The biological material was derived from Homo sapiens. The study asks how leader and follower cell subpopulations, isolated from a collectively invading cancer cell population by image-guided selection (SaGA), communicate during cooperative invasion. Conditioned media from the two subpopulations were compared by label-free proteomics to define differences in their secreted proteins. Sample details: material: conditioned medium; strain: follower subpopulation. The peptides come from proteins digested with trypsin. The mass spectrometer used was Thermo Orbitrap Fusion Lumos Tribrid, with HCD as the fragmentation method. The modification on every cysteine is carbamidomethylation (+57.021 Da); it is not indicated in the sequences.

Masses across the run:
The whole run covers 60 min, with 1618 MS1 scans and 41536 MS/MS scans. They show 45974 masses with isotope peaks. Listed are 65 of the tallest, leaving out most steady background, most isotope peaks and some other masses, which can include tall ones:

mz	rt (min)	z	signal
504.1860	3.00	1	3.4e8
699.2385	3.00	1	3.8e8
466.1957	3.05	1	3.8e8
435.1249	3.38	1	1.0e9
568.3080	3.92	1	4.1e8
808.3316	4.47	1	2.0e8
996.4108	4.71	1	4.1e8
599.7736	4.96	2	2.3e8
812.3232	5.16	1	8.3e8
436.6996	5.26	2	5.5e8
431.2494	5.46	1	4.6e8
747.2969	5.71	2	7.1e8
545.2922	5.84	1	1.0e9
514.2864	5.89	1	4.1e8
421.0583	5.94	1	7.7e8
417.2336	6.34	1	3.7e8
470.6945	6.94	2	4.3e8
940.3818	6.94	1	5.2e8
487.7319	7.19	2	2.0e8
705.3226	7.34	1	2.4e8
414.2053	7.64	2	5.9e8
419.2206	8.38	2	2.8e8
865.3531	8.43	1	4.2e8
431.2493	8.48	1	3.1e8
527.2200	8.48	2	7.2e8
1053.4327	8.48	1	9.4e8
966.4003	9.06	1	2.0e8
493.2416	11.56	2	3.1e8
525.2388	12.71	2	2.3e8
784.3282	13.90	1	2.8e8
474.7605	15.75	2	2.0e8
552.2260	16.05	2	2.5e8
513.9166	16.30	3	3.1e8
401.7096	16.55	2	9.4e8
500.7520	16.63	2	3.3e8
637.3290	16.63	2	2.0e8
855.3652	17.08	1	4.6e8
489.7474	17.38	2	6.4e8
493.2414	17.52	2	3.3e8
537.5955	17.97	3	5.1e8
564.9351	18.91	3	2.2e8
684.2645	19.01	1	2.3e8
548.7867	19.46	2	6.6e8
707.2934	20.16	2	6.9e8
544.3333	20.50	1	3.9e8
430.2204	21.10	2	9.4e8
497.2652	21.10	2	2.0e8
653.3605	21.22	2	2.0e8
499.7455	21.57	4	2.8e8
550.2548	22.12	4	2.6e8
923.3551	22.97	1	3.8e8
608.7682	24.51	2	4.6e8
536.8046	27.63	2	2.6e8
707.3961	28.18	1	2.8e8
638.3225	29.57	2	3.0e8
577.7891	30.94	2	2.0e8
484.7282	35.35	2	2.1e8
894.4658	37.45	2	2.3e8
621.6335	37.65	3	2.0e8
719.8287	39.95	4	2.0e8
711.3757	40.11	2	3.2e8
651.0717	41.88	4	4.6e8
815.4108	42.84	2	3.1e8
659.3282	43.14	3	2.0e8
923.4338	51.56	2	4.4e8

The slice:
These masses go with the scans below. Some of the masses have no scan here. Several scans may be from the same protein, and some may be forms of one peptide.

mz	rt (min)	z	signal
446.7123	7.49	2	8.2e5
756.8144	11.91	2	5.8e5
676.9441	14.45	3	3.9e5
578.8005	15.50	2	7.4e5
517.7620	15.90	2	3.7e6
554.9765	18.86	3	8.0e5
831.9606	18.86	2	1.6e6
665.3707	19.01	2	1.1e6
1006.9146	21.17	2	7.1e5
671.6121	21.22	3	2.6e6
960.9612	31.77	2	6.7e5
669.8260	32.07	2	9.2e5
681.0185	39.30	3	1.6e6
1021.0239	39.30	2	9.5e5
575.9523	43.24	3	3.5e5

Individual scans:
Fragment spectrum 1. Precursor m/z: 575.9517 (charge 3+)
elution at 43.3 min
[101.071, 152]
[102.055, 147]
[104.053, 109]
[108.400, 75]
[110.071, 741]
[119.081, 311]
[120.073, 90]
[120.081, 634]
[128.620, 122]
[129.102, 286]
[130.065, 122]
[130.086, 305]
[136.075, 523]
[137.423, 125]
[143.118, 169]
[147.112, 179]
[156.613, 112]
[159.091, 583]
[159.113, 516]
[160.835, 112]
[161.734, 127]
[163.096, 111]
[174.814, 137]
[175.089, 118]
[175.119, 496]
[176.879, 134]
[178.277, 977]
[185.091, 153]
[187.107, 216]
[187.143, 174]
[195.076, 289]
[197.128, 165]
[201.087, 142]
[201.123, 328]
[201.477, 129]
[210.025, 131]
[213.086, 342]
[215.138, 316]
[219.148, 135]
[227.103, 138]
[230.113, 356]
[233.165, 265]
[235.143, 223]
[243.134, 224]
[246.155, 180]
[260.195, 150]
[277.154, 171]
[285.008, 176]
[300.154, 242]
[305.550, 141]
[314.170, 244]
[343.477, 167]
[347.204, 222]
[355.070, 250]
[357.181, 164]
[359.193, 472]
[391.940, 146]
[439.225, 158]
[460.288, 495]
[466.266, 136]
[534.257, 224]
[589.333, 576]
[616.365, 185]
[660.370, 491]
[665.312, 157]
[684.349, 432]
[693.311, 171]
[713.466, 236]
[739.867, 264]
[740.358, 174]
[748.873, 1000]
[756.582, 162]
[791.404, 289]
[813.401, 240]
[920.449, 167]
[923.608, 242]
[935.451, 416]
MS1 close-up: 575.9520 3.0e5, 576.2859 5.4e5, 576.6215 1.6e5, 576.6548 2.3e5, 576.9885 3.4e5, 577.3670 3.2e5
Peptide candidates:
* TQEQLALEMAELTAR with a sodium ion in place of a proton (+21.982 Da) (unlocalised) (90%)
Protein: Moesin (MSN, P26038)
Assigned peaks:
- y13^2+, 748.873
- y5, 589.333
- y1, 175.119
- y4, 460.288
- y6, 660.370
- b8, 935.451
- b2, 230.113
- b2-NH3, 213.086
- y7, 791.404
- y13-H2O^2+, 739.867
- internal ALE, 314.170
- y3, 347.204
- y2, 246.155
- y13-NH3^2+, 740.358
- b6, 693.311
- y8, 920.449
- imm Q, 101.071
- imm E, 102.055
- imm M, 104.053

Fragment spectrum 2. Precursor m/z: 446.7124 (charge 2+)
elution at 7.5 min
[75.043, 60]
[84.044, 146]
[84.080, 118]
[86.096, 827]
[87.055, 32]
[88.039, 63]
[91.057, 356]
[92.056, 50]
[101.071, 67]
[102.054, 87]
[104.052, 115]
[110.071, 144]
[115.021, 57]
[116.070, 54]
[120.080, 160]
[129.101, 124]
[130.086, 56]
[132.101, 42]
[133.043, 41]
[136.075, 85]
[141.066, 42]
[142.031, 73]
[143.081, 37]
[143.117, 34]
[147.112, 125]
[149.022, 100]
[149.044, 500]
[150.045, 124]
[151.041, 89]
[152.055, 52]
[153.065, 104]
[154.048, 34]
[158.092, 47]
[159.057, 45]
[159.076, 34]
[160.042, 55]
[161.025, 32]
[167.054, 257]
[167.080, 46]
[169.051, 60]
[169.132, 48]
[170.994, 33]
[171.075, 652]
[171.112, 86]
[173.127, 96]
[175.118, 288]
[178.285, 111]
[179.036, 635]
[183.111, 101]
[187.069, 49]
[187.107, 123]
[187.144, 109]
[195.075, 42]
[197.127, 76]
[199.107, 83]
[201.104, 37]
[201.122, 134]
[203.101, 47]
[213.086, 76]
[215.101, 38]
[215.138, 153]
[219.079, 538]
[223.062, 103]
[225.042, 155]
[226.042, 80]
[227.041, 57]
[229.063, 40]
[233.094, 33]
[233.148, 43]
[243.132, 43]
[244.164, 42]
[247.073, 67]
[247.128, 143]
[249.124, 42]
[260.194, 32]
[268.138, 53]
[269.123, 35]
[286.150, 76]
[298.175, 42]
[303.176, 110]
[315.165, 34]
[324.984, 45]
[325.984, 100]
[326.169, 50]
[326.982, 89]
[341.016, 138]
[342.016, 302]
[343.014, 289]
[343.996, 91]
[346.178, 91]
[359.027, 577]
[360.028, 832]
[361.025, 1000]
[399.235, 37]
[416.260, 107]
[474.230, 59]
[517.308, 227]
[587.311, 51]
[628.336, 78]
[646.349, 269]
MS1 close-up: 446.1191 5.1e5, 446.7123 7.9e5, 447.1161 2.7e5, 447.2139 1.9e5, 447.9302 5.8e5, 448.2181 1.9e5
Peptide candidates:
* DMETLQR (75%)
Protein: Threonine--tRNA ligase 1, cytoplasmic (TARS1, P26639), if the peptide is right
Assigned peaks:
- imm L/I, 86.096
- a2, 219.079
- y1, 175.118
- y5, 646.349
- y4, 517.308
- imm E-H2O, 84.044
- imm M, 104.052
- y2, 303.176
- y3, 416.260
- imm E, 102.054
- y5-H2O, 628.336
- y2-NH3, 286.150
- b2, 247.073
- imm Q, 101.071
- a1, 88.039
- y1-NH3, 158.092
- b2-H2O, 229.063
- y3-NH3, 399.235
- y5-NH3^2+, 315.165

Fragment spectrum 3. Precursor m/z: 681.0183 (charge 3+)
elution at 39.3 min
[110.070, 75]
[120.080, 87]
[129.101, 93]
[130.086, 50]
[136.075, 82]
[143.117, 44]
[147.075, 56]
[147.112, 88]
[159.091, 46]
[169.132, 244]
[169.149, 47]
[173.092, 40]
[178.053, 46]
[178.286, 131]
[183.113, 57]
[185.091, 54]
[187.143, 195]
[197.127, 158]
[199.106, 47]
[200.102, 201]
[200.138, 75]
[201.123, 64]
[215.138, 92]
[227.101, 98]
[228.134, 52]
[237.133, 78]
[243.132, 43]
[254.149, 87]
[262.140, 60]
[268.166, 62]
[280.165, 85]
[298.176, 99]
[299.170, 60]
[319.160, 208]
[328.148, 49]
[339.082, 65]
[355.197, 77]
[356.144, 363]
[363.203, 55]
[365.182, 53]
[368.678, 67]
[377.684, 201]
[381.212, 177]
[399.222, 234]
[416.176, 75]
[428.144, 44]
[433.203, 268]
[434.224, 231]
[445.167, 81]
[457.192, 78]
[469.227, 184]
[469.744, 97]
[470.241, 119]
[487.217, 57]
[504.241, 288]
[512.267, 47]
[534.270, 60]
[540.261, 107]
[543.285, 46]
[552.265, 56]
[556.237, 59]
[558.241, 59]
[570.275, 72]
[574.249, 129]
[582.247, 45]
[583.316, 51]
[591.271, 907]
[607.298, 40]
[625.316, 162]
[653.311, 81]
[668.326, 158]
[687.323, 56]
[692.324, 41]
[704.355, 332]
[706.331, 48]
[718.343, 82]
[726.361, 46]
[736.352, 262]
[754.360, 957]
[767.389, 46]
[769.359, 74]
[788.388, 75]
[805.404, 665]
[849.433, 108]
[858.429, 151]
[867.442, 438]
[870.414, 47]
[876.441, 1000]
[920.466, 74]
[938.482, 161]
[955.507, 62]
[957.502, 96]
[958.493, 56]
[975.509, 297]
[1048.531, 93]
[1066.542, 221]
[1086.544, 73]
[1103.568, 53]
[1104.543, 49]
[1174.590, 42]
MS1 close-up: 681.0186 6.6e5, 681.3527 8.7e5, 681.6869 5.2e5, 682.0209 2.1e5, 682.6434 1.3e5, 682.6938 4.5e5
Peptide candidates:
* PVTTPEEIAQVATISANGDK (99%)
Protein: 60 kDa heat shock protein, mitochondrial (HSPD1, P10809)
Assigned peaks:
- y9, 876.441
- b7, 754.360
- y6, 591.271
- y8, 805.404
- b8, 867.442
- internal PEE, 356.144
- y7, 704.355
- y10, 975.509
- y5, 504.241
- y4, 433.203
- b7-H2O, 736.352
- a2, 169.132
- b4, 399.222
- b10, 1066.542
- y3, 319.160
- internal AQ, 200.102
- internal TI-CO, 187.143
- internal PEEI, 469.227
- b4-H2O, 381.212
- b6, 625.316
- b9, 938.482
- internal PEEIAQ, 668.326
- b2, 197.127
- y9-H2O, 858.429
- y6-NH3, 574.249
- b8-H2O, 849.433
- internal PEEIA, 540.261
- b3, 298.176
- internal PE, 227.101
- y10-H2O, 957.502
- b10-H2O, 1048.531
- y1-H2O, 129.101
- internal TI, 215.138
- y1, 147.112
- b3-H2O, 280.165
- internal TPEE, 457.192
- y4-NH3, 416.176
- internal QV-CO, 200.138
- b9-H2O, 920.466
- y11-NH3, 1086.544
- internal VT, 201.123
- internal AQV, 299.170
- y2, 262.140
- y5-NH3, 487.217
- internal VT-H2O, 183.113
- y7-NH3, 687.323
- y11, 1103.568
- internal QV, 228.134
- y1-NH3, 130.086
- internal TPE, 328.148
- internal TP, 199.106
- a7, 726.361
- y11-H2O^2+, 543.285
- internal EI, 243.132
- y12, 1174.590
- internal AT, 173.092

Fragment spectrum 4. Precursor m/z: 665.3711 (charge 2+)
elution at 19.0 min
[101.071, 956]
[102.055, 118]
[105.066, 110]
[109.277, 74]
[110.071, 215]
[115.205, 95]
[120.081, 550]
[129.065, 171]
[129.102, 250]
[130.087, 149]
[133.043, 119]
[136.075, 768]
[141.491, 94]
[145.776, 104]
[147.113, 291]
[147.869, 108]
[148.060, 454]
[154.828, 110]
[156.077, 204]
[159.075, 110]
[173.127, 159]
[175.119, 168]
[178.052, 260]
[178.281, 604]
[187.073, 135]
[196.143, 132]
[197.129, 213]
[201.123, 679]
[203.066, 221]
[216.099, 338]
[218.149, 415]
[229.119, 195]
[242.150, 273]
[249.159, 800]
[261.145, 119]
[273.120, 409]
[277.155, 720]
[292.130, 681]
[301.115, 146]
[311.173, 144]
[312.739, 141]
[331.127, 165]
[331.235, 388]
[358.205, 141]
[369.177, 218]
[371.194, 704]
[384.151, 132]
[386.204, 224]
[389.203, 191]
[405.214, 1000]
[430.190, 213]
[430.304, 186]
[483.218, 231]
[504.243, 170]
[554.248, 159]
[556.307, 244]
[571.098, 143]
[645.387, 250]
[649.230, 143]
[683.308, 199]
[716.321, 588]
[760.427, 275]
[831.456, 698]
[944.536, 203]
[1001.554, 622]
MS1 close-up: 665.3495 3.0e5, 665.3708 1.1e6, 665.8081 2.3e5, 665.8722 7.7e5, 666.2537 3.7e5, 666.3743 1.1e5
Peptide candidates:
* ISQGLADNTVIAK (99%)
Protein: Threonine--tRNA ligase 1, cytoplasmic (TARS1, P26639)
Assigned peaks:
- imm Q, 101.071
- y8, 831.456
- b2, 201.123
- y10, 1001.554
- y2, 218.149
- internal SQG, 273.120
- y3, 331.235
- y1, 147.113
- y7, 760.427
- internal GLA, 242.150
- y6, 645.387
- y1-H2O, 129.102
- y11-H2O^2+, 556.307
- b4, 386.204
- b4-NH3, 369.177
- internal DNTV, 430.190
- y9, 944.536
- y4, 430.304
- internal DNT, 331.127
- a2, 173.127
- y1-NH3, 130.087
- internal ADN, 301.115
- b3-H2O, 311.173
- a4, 358.205

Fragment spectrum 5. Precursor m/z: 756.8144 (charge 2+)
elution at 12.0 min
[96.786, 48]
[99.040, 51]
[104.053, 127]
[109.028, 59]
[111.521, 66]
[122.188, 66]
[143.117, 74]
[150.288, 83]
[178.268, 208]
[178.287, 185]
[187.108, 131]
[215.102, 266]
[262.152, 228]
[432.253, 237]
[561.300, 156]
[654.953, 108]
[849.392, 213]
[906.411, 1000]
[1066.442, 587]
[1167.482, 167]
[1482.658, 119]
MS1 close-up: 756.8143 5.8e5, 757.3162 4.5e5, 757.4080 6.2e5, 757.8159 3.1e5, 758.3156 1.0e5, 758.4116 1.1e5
Peptide candidates:
* VDMTCGGCAEAVSR (99%)
Protein: Copper transport protein ATOX1 (ATOX1, O00244)
Assigned peaks:
- y9, 906.411
- y10, 1066.442
- b2, 215.102
- y4, 432.253
- y2, 262.152
- y8, 849.392
- y11, 1167.482
- y5, 561.300
- a2, 187.108
- imm M, 104.053

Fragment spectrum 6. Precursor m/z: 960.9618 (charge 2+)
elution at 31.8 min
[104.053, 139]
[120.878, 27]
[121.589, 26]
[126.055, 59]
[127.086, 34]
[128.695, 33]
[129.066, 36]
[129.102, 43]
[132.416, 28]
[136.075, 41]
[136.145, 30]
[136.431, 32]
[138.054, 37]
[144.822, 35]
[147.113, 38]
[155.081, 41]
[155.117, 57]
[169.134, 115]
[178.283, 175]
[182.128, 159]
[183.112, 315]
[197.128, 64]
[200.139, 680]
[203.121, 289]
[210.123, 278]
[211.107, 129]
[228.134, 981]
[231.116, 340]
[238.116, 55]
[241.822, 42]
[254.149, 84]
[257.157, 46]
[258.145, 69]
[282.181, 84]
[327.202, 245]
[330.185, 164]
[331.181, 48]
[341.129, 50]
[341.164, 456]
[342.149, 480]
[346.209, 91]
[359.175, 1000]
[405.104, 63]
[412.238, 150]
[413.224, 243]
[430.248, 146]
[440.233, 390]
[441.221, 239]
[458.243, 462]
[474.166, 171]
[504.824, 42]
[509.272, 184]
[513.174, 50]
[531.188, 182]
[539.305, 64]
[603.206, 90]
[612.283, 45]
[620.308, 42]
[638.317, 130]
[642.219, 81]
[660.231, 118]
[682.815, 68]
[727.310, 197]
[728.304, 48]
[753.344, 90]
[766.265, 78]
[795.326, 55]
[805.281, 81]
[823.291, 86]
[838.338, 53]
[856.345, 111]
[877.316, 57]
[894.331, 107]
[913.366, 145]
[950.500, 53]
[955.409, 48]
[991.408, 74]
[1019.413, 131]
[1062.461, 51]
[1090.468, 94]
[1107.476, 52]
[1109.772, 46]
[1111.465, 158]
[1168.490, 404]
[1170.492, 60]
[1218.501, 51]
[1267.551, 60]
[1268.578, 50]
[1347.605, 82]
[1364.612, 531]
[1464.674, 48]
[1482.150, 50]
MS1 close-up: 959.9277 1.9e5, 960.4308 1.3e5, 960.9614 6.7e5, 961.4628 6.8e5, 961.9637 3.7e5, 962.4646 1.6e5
Peptide candidates:
* QVMVVPVGPTCDEYAQK (99%)
Protein: Threonine--tRNA ligase 1, cytoplasmic (TARS1, P26639)
Assigned peaks:
- b3, 359.175
- b2, 228.134
- a2, 200.139
- y12, 1364.612
- b3-NH3, 342.149
- b4, 458.243
- b3-H2O, 341.164
- y10, 1168.490
- b4-H2O, 440.233
- internal VM, 231.116
- internal VM-CO, 203.121
- b2-H2O, 210.123
- b4-NH3, 441.221
- y4, 509.272
- internal PTCD, 474.166
- internal VMV, 330.185
- y9, 1111.465
- a4, 430.248
- y7, 913.366
- imm M, 104.053
- y5, 638.317
- b2-NH3, 211.107
- internal VP-CO, 169.134
- y3, 346.209
- y6, 753.344
- internal PTCDE, 603.206
- internal PVG, 254.149
- y12-NH3, 1347.605
- y2-NH3, 258.145
- y12^2+, 682.815
- internal VP, 197.128
- b5-H2O, 539.305
- internal CDE, 405.104
- y11, 1267.551
- a3, 331.181
- internal PVGPTC, 612.283
- y1-H2O, 129.102
- y5-H2O, 620.308
- imm Y, 136.075
- internal GP, 155.081
- y1, 147.113
- internal GP-CO, 127.086

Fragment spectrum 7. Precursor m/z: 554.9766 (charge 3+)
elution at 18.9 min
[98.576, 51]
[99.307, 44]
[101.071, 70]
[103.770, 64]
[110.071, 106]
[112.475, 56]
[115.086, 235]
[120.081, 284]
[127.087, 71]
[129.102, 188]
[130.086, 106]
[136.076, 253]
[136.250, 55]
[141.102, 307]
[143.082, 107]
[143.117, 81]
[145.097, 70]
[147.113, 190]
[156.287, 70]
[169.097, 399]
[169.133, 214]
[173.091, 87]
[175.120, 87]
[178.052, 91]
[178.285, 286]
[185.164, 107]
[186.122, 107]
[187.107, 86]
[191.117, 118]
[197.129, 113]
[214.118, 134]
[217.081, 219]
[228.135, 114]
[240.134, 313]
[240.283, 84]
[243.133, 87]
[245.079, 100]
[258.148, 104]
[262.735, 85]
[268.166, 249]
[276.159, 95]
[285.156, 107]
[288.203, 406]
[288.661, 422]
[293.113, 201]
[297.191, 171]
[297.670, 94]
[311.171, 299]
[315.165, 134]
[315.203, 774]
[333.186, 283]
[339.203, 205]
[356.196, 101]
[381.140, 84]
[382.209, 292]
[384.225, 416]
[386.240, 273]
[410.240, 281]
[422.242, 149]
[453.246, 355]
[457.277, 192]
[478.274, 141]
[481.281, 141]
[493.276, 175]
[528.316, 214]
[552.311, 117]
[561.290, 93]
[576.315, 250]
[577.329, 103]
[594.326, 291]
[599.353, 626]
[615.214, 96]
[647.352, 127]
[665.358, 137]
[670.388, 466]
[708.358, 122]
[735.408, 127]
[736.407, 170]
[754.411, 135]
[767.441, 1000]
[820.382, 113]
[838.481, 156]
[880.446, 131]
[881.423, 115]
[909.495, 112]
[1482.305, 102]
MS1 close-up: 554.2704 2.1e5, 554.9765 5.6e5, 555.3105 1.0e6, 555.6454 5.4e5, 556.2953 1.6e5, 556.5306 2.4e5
Peptide candidates:
* AAPVAAATTAAPAAAAAPAK (99%)
Protein: Large ribosomal subunit protein uL10 (RPLP0, P05388)
Assigned peaks:
- y9, 767.441
- y3, 315.203
- y7, 599.353
- y8, 670.388
- y9^2+, 384.225
- internal PAAAAA, 453.246
- b3, 240.134
- internal AAPA, 311.171
- internal PAAAA, 382.209
- b5, 410.240
- y4, 386.240
- internal APV, 268.166
- a2, 115.086
- y6, 528.316
- b4, 339.203
- y5, 457.277
- y1, 147.113
- y1-H2O, 129.102
- y3-H2O, 297.191
- y10, 838.481
- b6, 481.281
- b9, 754.411
- internal AAAT, 315.165
- internal AAA, 214.118
- b7, 552.311
- internal AAAA, 285.156
- b2, 143.082
- y1-NH3, 130.086

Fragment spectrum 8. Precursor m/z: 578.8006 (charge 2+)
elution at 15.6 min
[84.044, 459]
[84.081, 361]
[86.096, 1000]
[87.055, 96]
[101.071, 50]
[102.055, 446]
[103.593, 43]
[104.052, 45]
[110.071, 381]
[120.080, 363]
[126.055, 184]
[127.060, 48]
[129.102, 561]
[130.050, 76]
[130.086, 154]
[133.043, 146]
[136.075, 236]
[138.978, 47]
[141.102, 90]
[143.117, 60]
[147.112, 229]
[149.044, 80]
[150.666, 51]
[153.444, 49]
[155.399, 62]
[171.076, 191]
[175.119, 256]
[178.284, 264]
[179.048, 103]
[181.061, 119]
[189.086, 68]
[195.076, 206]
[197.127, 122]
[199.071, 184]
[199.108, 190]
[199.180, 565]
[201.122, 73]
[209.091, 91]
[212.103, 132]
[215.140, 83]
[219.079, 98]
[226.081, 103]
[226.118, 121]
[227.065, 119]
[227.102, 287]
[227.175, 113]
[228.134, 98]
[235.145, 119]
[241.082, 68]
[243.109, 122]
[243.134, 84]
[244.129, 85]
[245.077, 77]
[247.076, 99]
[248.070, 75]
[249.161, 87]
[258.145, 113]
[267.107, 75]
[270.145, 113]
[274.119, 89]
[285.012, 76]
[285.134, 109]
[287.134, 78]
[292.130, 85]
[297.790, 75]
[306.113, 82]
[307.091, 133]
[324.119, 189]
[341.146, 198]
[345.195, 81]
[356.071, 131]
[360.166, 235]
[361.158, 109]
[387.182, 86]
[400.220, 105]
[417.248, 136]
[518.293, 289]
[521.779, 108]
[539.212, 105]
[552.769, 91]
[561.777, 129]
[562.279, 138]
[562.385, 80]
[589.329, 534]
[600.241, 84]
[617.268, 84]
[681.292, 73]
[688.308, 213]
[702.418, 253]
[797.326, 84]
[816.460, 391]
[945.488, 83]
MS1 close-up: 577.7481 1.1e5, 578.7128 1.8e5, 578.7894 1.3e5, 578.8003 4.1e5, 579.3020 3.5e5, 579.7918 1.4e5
Peptide candidates:
* NPENLATLER (99%)
Protein: Eukaryotic translation initiation factor 3 subunit K (EIF3K, Q9UBQ5)
Assigned peaks:
- imm L/I, 86.096
- y5, 589.329
- imm E-H2O, 84.044
- imm E, 102.055
- y7, 816.460
- y4, 518.293
- y1, 175.119
- y6, 702.418
- b2-NH3, 195.076
- b3, 341.146
- b3-NH3, 324.119
- y3, 417.248
- b2, 212.103
- y9^2+, 521.779
- y3-NH3, 400.220
- a1, 87.055
- y8, 945.488
- y2-NH3, 287.134

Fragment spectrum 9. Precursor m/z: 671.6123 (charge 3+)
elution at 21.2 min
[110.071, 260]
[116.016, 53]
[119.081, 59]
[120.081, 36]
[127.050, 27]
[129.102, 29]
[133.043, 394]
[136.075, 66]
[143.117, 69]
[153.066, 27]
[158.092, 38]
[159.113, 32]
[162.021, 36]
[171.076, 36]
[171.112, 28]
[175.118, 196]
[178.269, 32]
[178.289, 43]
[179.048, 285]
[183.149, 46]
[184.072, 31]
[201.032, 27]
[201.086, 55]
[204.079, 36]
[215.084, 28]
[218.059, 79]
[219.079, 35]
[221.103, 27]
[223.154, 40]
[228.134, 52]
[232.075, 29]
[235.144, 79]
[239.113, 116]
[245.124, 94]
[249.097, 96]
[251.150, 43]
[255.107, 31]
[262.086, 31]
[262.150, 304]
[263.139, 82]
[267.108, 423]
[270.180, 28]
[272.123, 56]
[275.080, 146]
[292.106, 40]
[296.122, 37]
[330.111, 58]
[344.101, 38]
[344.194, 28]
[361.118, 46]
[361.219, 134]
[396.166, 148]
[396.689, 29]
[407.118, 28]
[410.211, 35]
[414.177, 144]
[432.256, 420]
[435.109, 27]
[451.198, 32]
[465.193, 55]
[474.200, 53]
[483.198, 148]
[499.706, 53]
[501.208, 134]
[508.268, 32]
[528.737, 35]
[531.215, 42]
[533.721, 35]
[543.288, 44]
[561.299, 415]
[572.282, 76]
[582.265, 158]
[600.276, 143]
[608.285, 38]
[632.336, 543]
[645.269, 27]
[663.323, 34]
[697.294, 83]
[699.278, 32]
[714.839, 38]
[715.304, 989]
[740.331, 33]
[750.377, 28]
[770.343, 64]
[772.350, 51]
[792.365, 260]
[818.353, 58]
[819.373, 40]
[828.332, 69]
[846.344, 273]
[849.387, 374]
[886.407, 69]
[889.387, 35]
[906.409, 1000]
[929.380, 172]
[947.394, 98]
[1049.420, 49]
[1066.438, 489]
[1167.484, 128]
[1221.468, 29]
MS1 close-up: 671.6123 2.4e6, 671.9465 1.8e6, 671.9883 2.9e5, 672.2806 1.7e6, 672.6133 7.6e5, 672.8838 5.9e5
Relative to scan 5, this peptide measures about 500.20 Da heavier. The peaks in common include scan 5's y2, y4, y5, y8, y9, y10 and y11. Shifted by that mass: that scan's b2 to 715.304 (b6 here).
Peptide candidates:
* HEFSVDMTCGGCAEAVSR (99%)
Protein: Copper transport protein ATOX1 (ATOX1, O00244)
Assigned peaks:
- y9, 906.409
- b6, 715.304
- y6, 632.336
- y10, 1066.438
- b2, 267.108
- y4, 432.256
- y5, 561.299
- imm C(cam), 133.043
- y8, 849.387
- y2, 262.150
- b7, 846.344
- imm H, 110.071
- y7, 792.365
- y1, 175.118
- b8-H2O, 929.380
- b5-H2O, 582.265
- b3-H2O, 396.166
- b4-H2O, 483.198
- internal CGG, 275.080
- b3, 414.177
- b5, 600.276
- y3, 361.219
- b4, 501.208
- y11, 1167.484
- a2, 239.113
- b8, 947.394
- b2-H2O, 249.097
- y2-NH3, 245.124
- b6-H2O, 697.294
- internal CG, 218.059
- a5, 572.282
- b7-H2O, 828.332
- internal AV-CO, 143.117
- a7, 818.353
- internal AEA, 272.123
- internal AE, 201.086
- b8-H2O^2+, 465.193
- b8^2+, 474.200
- y10-NH3, 1049.420
- internal CAE, 361.118
- y5-H2O, 543.288
- y1-NH3, 158.092
- imm F, 120.081
- internal CA-CO, 204.079
- y10^2+, 533.721
- y9-NH3, 889.387
- internal TC, 262.086
- internal CA, 232.075
- y7^2+, 396.689
- b11, 1221.468
- y3-NH3, 344.194
- internal AV, 171.112
- internal CGGC, 435.109

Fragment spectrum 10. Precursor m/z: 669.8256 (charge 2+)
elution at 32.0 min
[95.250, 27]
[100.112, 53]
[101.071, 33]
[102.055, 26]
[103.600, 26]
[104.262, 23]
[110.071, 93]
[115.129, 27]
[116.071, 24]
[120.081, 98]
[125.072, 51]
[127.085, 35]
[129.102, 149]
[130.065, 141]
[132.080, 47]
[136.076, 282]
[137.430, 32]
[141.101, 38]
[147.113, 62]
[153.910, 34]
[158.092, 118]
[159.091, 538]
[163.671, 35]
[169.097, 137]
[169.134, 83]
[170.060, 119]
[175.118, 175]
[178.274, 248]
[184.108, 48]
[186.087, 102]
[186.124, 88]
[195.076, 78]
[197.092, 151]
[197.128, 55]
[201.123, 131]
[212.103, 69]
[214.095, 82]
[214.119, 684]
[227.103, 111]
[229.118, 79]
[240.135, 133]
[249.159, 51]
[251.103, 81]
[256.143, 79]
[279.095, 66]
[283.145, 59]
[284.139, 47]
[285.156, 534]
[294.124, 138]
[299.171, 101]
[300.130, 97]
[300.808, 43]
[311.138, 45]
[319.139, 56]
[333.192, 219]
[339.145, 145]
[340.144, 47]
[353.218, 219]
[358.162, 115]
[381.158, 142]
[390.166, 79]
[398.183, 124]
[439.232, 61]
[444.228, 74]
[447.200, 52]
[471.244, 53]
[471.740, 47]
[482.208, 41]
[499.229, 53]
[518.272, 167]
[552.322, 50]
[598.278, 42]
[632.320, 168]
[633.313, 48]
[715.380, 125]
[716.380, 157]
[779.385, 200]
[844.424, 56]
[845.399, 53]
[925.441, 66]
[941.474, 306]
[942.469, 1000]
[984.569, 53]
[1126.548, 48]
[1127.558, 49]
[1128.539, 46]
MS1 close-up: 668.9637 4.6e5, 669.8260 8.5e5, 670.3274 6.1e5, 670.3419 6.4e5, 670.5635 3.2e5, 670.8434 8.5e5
Peptide candidates:
* NPWPEYIYTR (99%)
Protein: Threonine--tRNA ligase 1, cytoplasmic (TARS1, P26639)
Assigned peaks:
- imm W, 159.091
- y7, 941.474
- imm Y, 136.076
- y1, 175.118
- b3-NH3, 381.158
- y5, 715.380
- b3, 398.183
- y1-NH3, 158.092
- internal PEY, 390.166
- b2-NH3, 195.076
- b2, 212.103
- y3, 439.232
- y6, 844.424
- y7^2+, 471.244
- y4, 552.322
- y8, 1127.558
- a2, 184.108
- imm E, 102.055

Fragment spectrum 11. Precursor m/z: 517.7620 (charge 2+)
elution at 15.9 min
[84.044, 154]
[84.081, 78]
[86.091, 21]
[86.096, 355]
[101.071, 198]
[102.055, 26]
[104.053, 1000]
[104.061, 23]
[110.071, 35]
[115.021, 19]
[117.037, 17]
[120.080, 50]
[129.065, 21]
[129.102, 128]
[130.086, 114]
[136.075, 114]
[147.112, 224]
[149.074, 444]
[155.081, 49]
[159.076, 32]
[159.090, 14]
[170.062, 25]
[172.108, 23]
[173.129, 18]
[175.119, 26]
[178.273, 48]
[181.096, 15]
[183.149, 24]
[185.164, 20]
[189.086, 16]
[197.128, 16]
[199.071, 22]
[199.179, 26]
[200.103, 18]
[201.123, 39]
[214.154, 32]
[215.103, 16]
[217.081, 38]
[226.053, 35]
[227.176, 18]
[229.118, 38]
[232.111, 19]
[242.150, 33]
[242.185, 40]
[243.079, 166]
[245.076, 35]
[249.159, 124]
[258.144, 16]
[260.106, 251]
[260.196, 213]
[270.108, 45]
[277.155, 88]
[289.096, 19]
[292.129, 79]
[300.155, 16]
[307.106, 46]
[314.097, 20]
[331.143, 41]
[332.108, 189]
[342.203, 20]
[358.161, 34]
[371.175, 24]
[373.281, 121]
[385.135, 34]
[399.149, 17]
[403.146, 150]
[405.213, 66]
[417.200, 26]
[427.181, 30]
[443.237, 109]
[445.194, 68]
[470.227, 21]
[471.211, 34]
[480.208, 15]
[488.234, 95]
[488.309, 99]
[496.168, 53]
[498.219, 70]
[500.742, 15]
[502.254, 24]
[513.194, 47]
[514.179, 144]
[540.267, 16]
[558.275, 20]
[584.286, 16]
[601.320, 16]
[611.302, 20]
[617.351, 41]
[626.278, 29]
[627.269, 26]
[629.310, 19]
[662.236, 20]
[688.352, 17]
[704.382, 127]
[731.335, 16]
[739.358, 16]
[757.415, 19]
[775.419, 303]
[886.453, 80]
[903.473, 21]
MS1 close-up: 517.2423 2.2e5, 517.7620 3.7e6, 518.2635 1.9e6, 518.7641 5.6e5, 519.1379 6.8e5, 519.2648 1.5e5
Peptide candidates:
* MQASEDLLK (99%)
Protein: Isoform 3 of Nucleoside diphosphate kinase B (NME2, P22392-2) (or a close relative)
Assigned peaks:
- imm M, 104.053
- imm L/I, 86.096
- y7, 775.419
- b2, 260.106
- y1, 147.112
- y2, 260.196
- imm Q, 101.071
- internal SED, 332.108
- b2-NH3, 243.079
- imm E-H2O, 84.044
- internal ASED, 403.146
- y1-H2O, 129.102
- y6, 704.382
- y3, 373.281
- y1-NH3, 130.086
- y8-H2O^2+, 443.237
- y4, 488.309
- y8-NH3, 886.453
- imm K-NH3, 84.081
- internal SEDL, 445.194
- b3, 331.143
- y5, 617.351
- y2-H2O, 242.185
- internal DL-CO, 201.123
- internal DL, 229.118
- internal SE, 217.081
- internal ED, 245.076
- internal EDL, 358.161
- internal AS, 159.076
- imm E, 102.055
- internal LL-CO, 199.179
- internal QA-CO, 172.108
- internal SE-H2O, 199.071
- y8, 903.473
- internal DLL, 342.203
- internal SED-H2O, 314.097
- b6, 662.236
- a2, 232.111
- y7-H2O, 757.415
- internal QA, 200.103
- internal LL, 227.176
- internal SE-CO, 189.086

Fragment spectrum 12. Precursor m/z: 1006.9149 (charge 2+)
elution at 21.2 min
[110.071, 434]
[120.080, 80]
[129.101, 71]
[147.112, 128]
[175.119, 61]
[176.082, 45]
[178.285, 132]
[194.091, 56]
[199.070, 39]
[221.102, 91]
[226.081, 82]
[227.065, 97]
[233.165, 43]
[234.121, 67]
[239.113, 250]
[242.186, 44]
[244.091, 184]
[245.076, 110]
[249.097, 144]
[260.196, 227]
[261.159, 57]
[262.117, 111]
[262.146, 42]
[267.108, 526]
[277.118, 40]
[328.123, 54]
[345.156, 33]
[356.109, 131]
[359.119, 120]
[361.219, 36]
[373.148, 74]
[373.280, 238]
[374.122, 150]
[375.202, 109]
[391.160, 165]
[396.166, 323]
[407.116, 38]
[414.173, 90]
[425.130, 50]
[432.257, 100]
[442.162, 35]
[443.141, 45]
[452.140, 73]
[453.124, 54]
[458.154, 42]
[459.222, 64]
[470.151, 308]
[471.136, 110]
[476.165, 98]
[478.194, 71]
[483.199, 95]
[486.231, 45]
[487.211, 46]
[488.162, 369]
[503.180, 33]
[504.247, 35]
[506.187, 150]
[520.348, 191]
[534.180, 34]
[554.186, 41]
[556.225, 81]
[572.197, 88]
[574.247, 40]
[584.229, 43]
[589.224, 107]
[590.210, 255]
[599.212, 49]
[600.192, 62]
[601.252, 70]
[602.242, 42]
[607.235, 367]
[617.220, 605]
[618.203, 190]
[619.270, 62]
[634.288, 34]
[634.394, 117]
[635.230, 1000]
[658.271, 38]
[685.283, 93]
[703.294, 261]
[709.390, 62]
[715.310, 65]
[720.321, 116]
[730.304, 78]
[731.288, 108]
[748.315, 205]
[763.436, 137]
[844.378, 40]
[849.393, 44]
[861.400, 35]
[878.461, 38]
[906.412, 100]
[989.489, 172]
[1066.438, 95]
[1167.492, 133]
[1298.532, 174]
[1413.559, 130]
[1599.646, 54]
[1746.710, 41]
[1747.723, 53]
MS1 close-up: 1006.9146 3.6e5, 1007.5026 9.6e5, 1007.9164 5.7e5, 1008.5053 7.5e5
Same neutral mass as scan 9, in a different charge state and at about the same time. Shared peaks include that scan's y1, y2, y3, y4, y8, y9, y10 and y11.
Peptide candidates:
* HEFSVDMTCGGCAEAVSR (99%)
Protein: Copper transport protein ATOX1 (ATOX1, O00244)
Assigned peaks:
- b2, 267.108
- imm H, 110.071
- b3-H2O, 396.166
- a2, 239.113
- y14-NH3^2+, 748.315
- y12, 1298.532
- b2-H2O, 249.097
- y11, 1167.492
- y13, 1413.559
- y4, 432.257
- y9, 906.412
- b4-H2O, 483.199
- y10, 1066.438
- b3, 414.173
- imm F, 120.080
- b6, 715.310
- y1, 175.119
- y15, 1599.646
- y16 13C, 1747.723
- y8, 849.393
- b11-H2O^2+, 602.242
- y2, 262.146
- y16, 1746.710
- y3, 361.219

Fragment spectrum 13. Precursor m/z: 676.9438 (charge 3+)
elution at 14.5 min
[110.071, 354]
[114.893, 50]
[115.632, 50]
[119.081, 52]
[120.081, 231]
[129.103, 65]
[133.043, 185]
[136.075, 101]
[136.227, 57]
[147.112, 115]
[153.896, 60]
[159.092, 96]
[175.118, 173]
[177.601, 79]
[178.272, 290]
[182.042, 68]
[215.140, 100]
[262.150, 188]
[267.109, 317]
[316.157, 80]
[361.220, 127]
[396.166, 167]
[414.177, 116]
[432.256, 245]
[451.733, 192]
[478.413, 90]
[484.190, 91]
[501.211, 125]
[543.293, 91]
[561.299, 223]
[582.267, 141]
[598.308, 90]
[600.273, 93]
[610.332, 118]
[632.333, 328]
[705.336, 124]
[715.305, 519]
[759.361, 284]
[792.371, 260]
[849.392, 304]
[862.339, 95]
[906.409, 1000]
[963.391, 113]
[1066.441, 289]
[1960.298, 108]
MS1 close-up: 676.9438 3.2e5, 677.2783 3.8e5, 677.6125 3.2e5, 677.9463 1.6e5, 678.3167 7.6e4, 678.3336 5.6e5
Relative to scan 12, this peptide measures about 15.99 Da heavier. The peaks in common include scan 12's b6, y1, y2, y3, y4, y8, y9 and y10.
Peptide candidates:
* HEFSVDM[Oxidation]TCGGCAEAVSR (99%)
Protein: Copper transport protein ATOX1 (ATOX1, O00244)
Assigned peaks:
- y9, 906.409
- b6, 715.305
- imm H, 110.071
- y6, 632.333
- b2, 267.109
- y8, 849.392
- y10, 1066.441
- y7, 792.371
- y4, 432.256
- imm F, 120.081
- y5, 561.299
- y2, 262.150
- imm C(cam), 133.043
- y1, 175.118
- b3-H2O, 396.166
- b5-H2O, 582.267
- y3, 361.220
- b4, 501.211
- b3, 414.177
- b8, 963.391
- b7, 862.339
- b5, 600.273
- y5-H2O, 543.293

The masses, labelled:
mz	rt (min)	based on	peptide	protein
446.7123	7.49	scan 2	DMETLQR (uncertain)	TARS1, if the peptide is right
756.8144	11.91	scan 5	VDMTCGGCAEAVSR	ATOX1
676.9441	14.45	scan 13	HEFSVDM[Oxidation]TCGGCAEAVSR	ATOX1
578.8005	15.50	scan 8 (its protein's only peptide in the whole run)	NPENLATLER	EIF3K (rests on one peptide)
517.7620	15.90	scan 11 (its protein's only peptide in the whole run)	MQASEDLLK	NME2 (or a close relative) (rests on one peptide)
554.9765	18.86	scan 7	AAPVAAATTAAPAAAAAPAK	RPLP0
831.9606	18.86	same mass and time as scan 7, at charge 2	AAPVAAATTAAPAAAAAPAK	RPLP0
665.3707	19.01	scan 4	ISQGLADNTVIAK	TARS1
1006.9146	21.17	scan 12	HEFSVDMTCGGCAEAVSR	ATOX1
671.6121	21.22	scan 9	HEFSVDMTCGGCAEAVSR	ATOX1
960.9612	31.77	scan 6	QVMVVPVGPTCDEYAQK	TARS1
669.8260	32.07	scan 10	NPWPEYIYTR	TARS1
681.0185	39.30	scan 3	PVTTPEEIAQVATISANGDK	HSPD1
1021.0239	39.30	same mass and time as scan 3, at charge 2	PVTTPEEIAQVATISANGDK	HSPD1
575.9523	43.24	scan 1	TQEQLALEMAELTAR plus a sodium ion in place of a proton (+21.982 Da), site not determined	MSN

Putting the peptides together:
- Scans 4, 6 and 10: 3 peptides of Threonine--tRNA ligase 1, cytoplasmic (TARS1, P26639). These scans cover residues 48-57, 109-121 and 620-636 of its 723 residues. Scan 2 may belong here too.
- Scans 5, 9, 12 and 13: 2 peptides of Copper transport protein ATOX1 (ATOX1, O00244). These scans cover residues 4-21 of its 68 residues.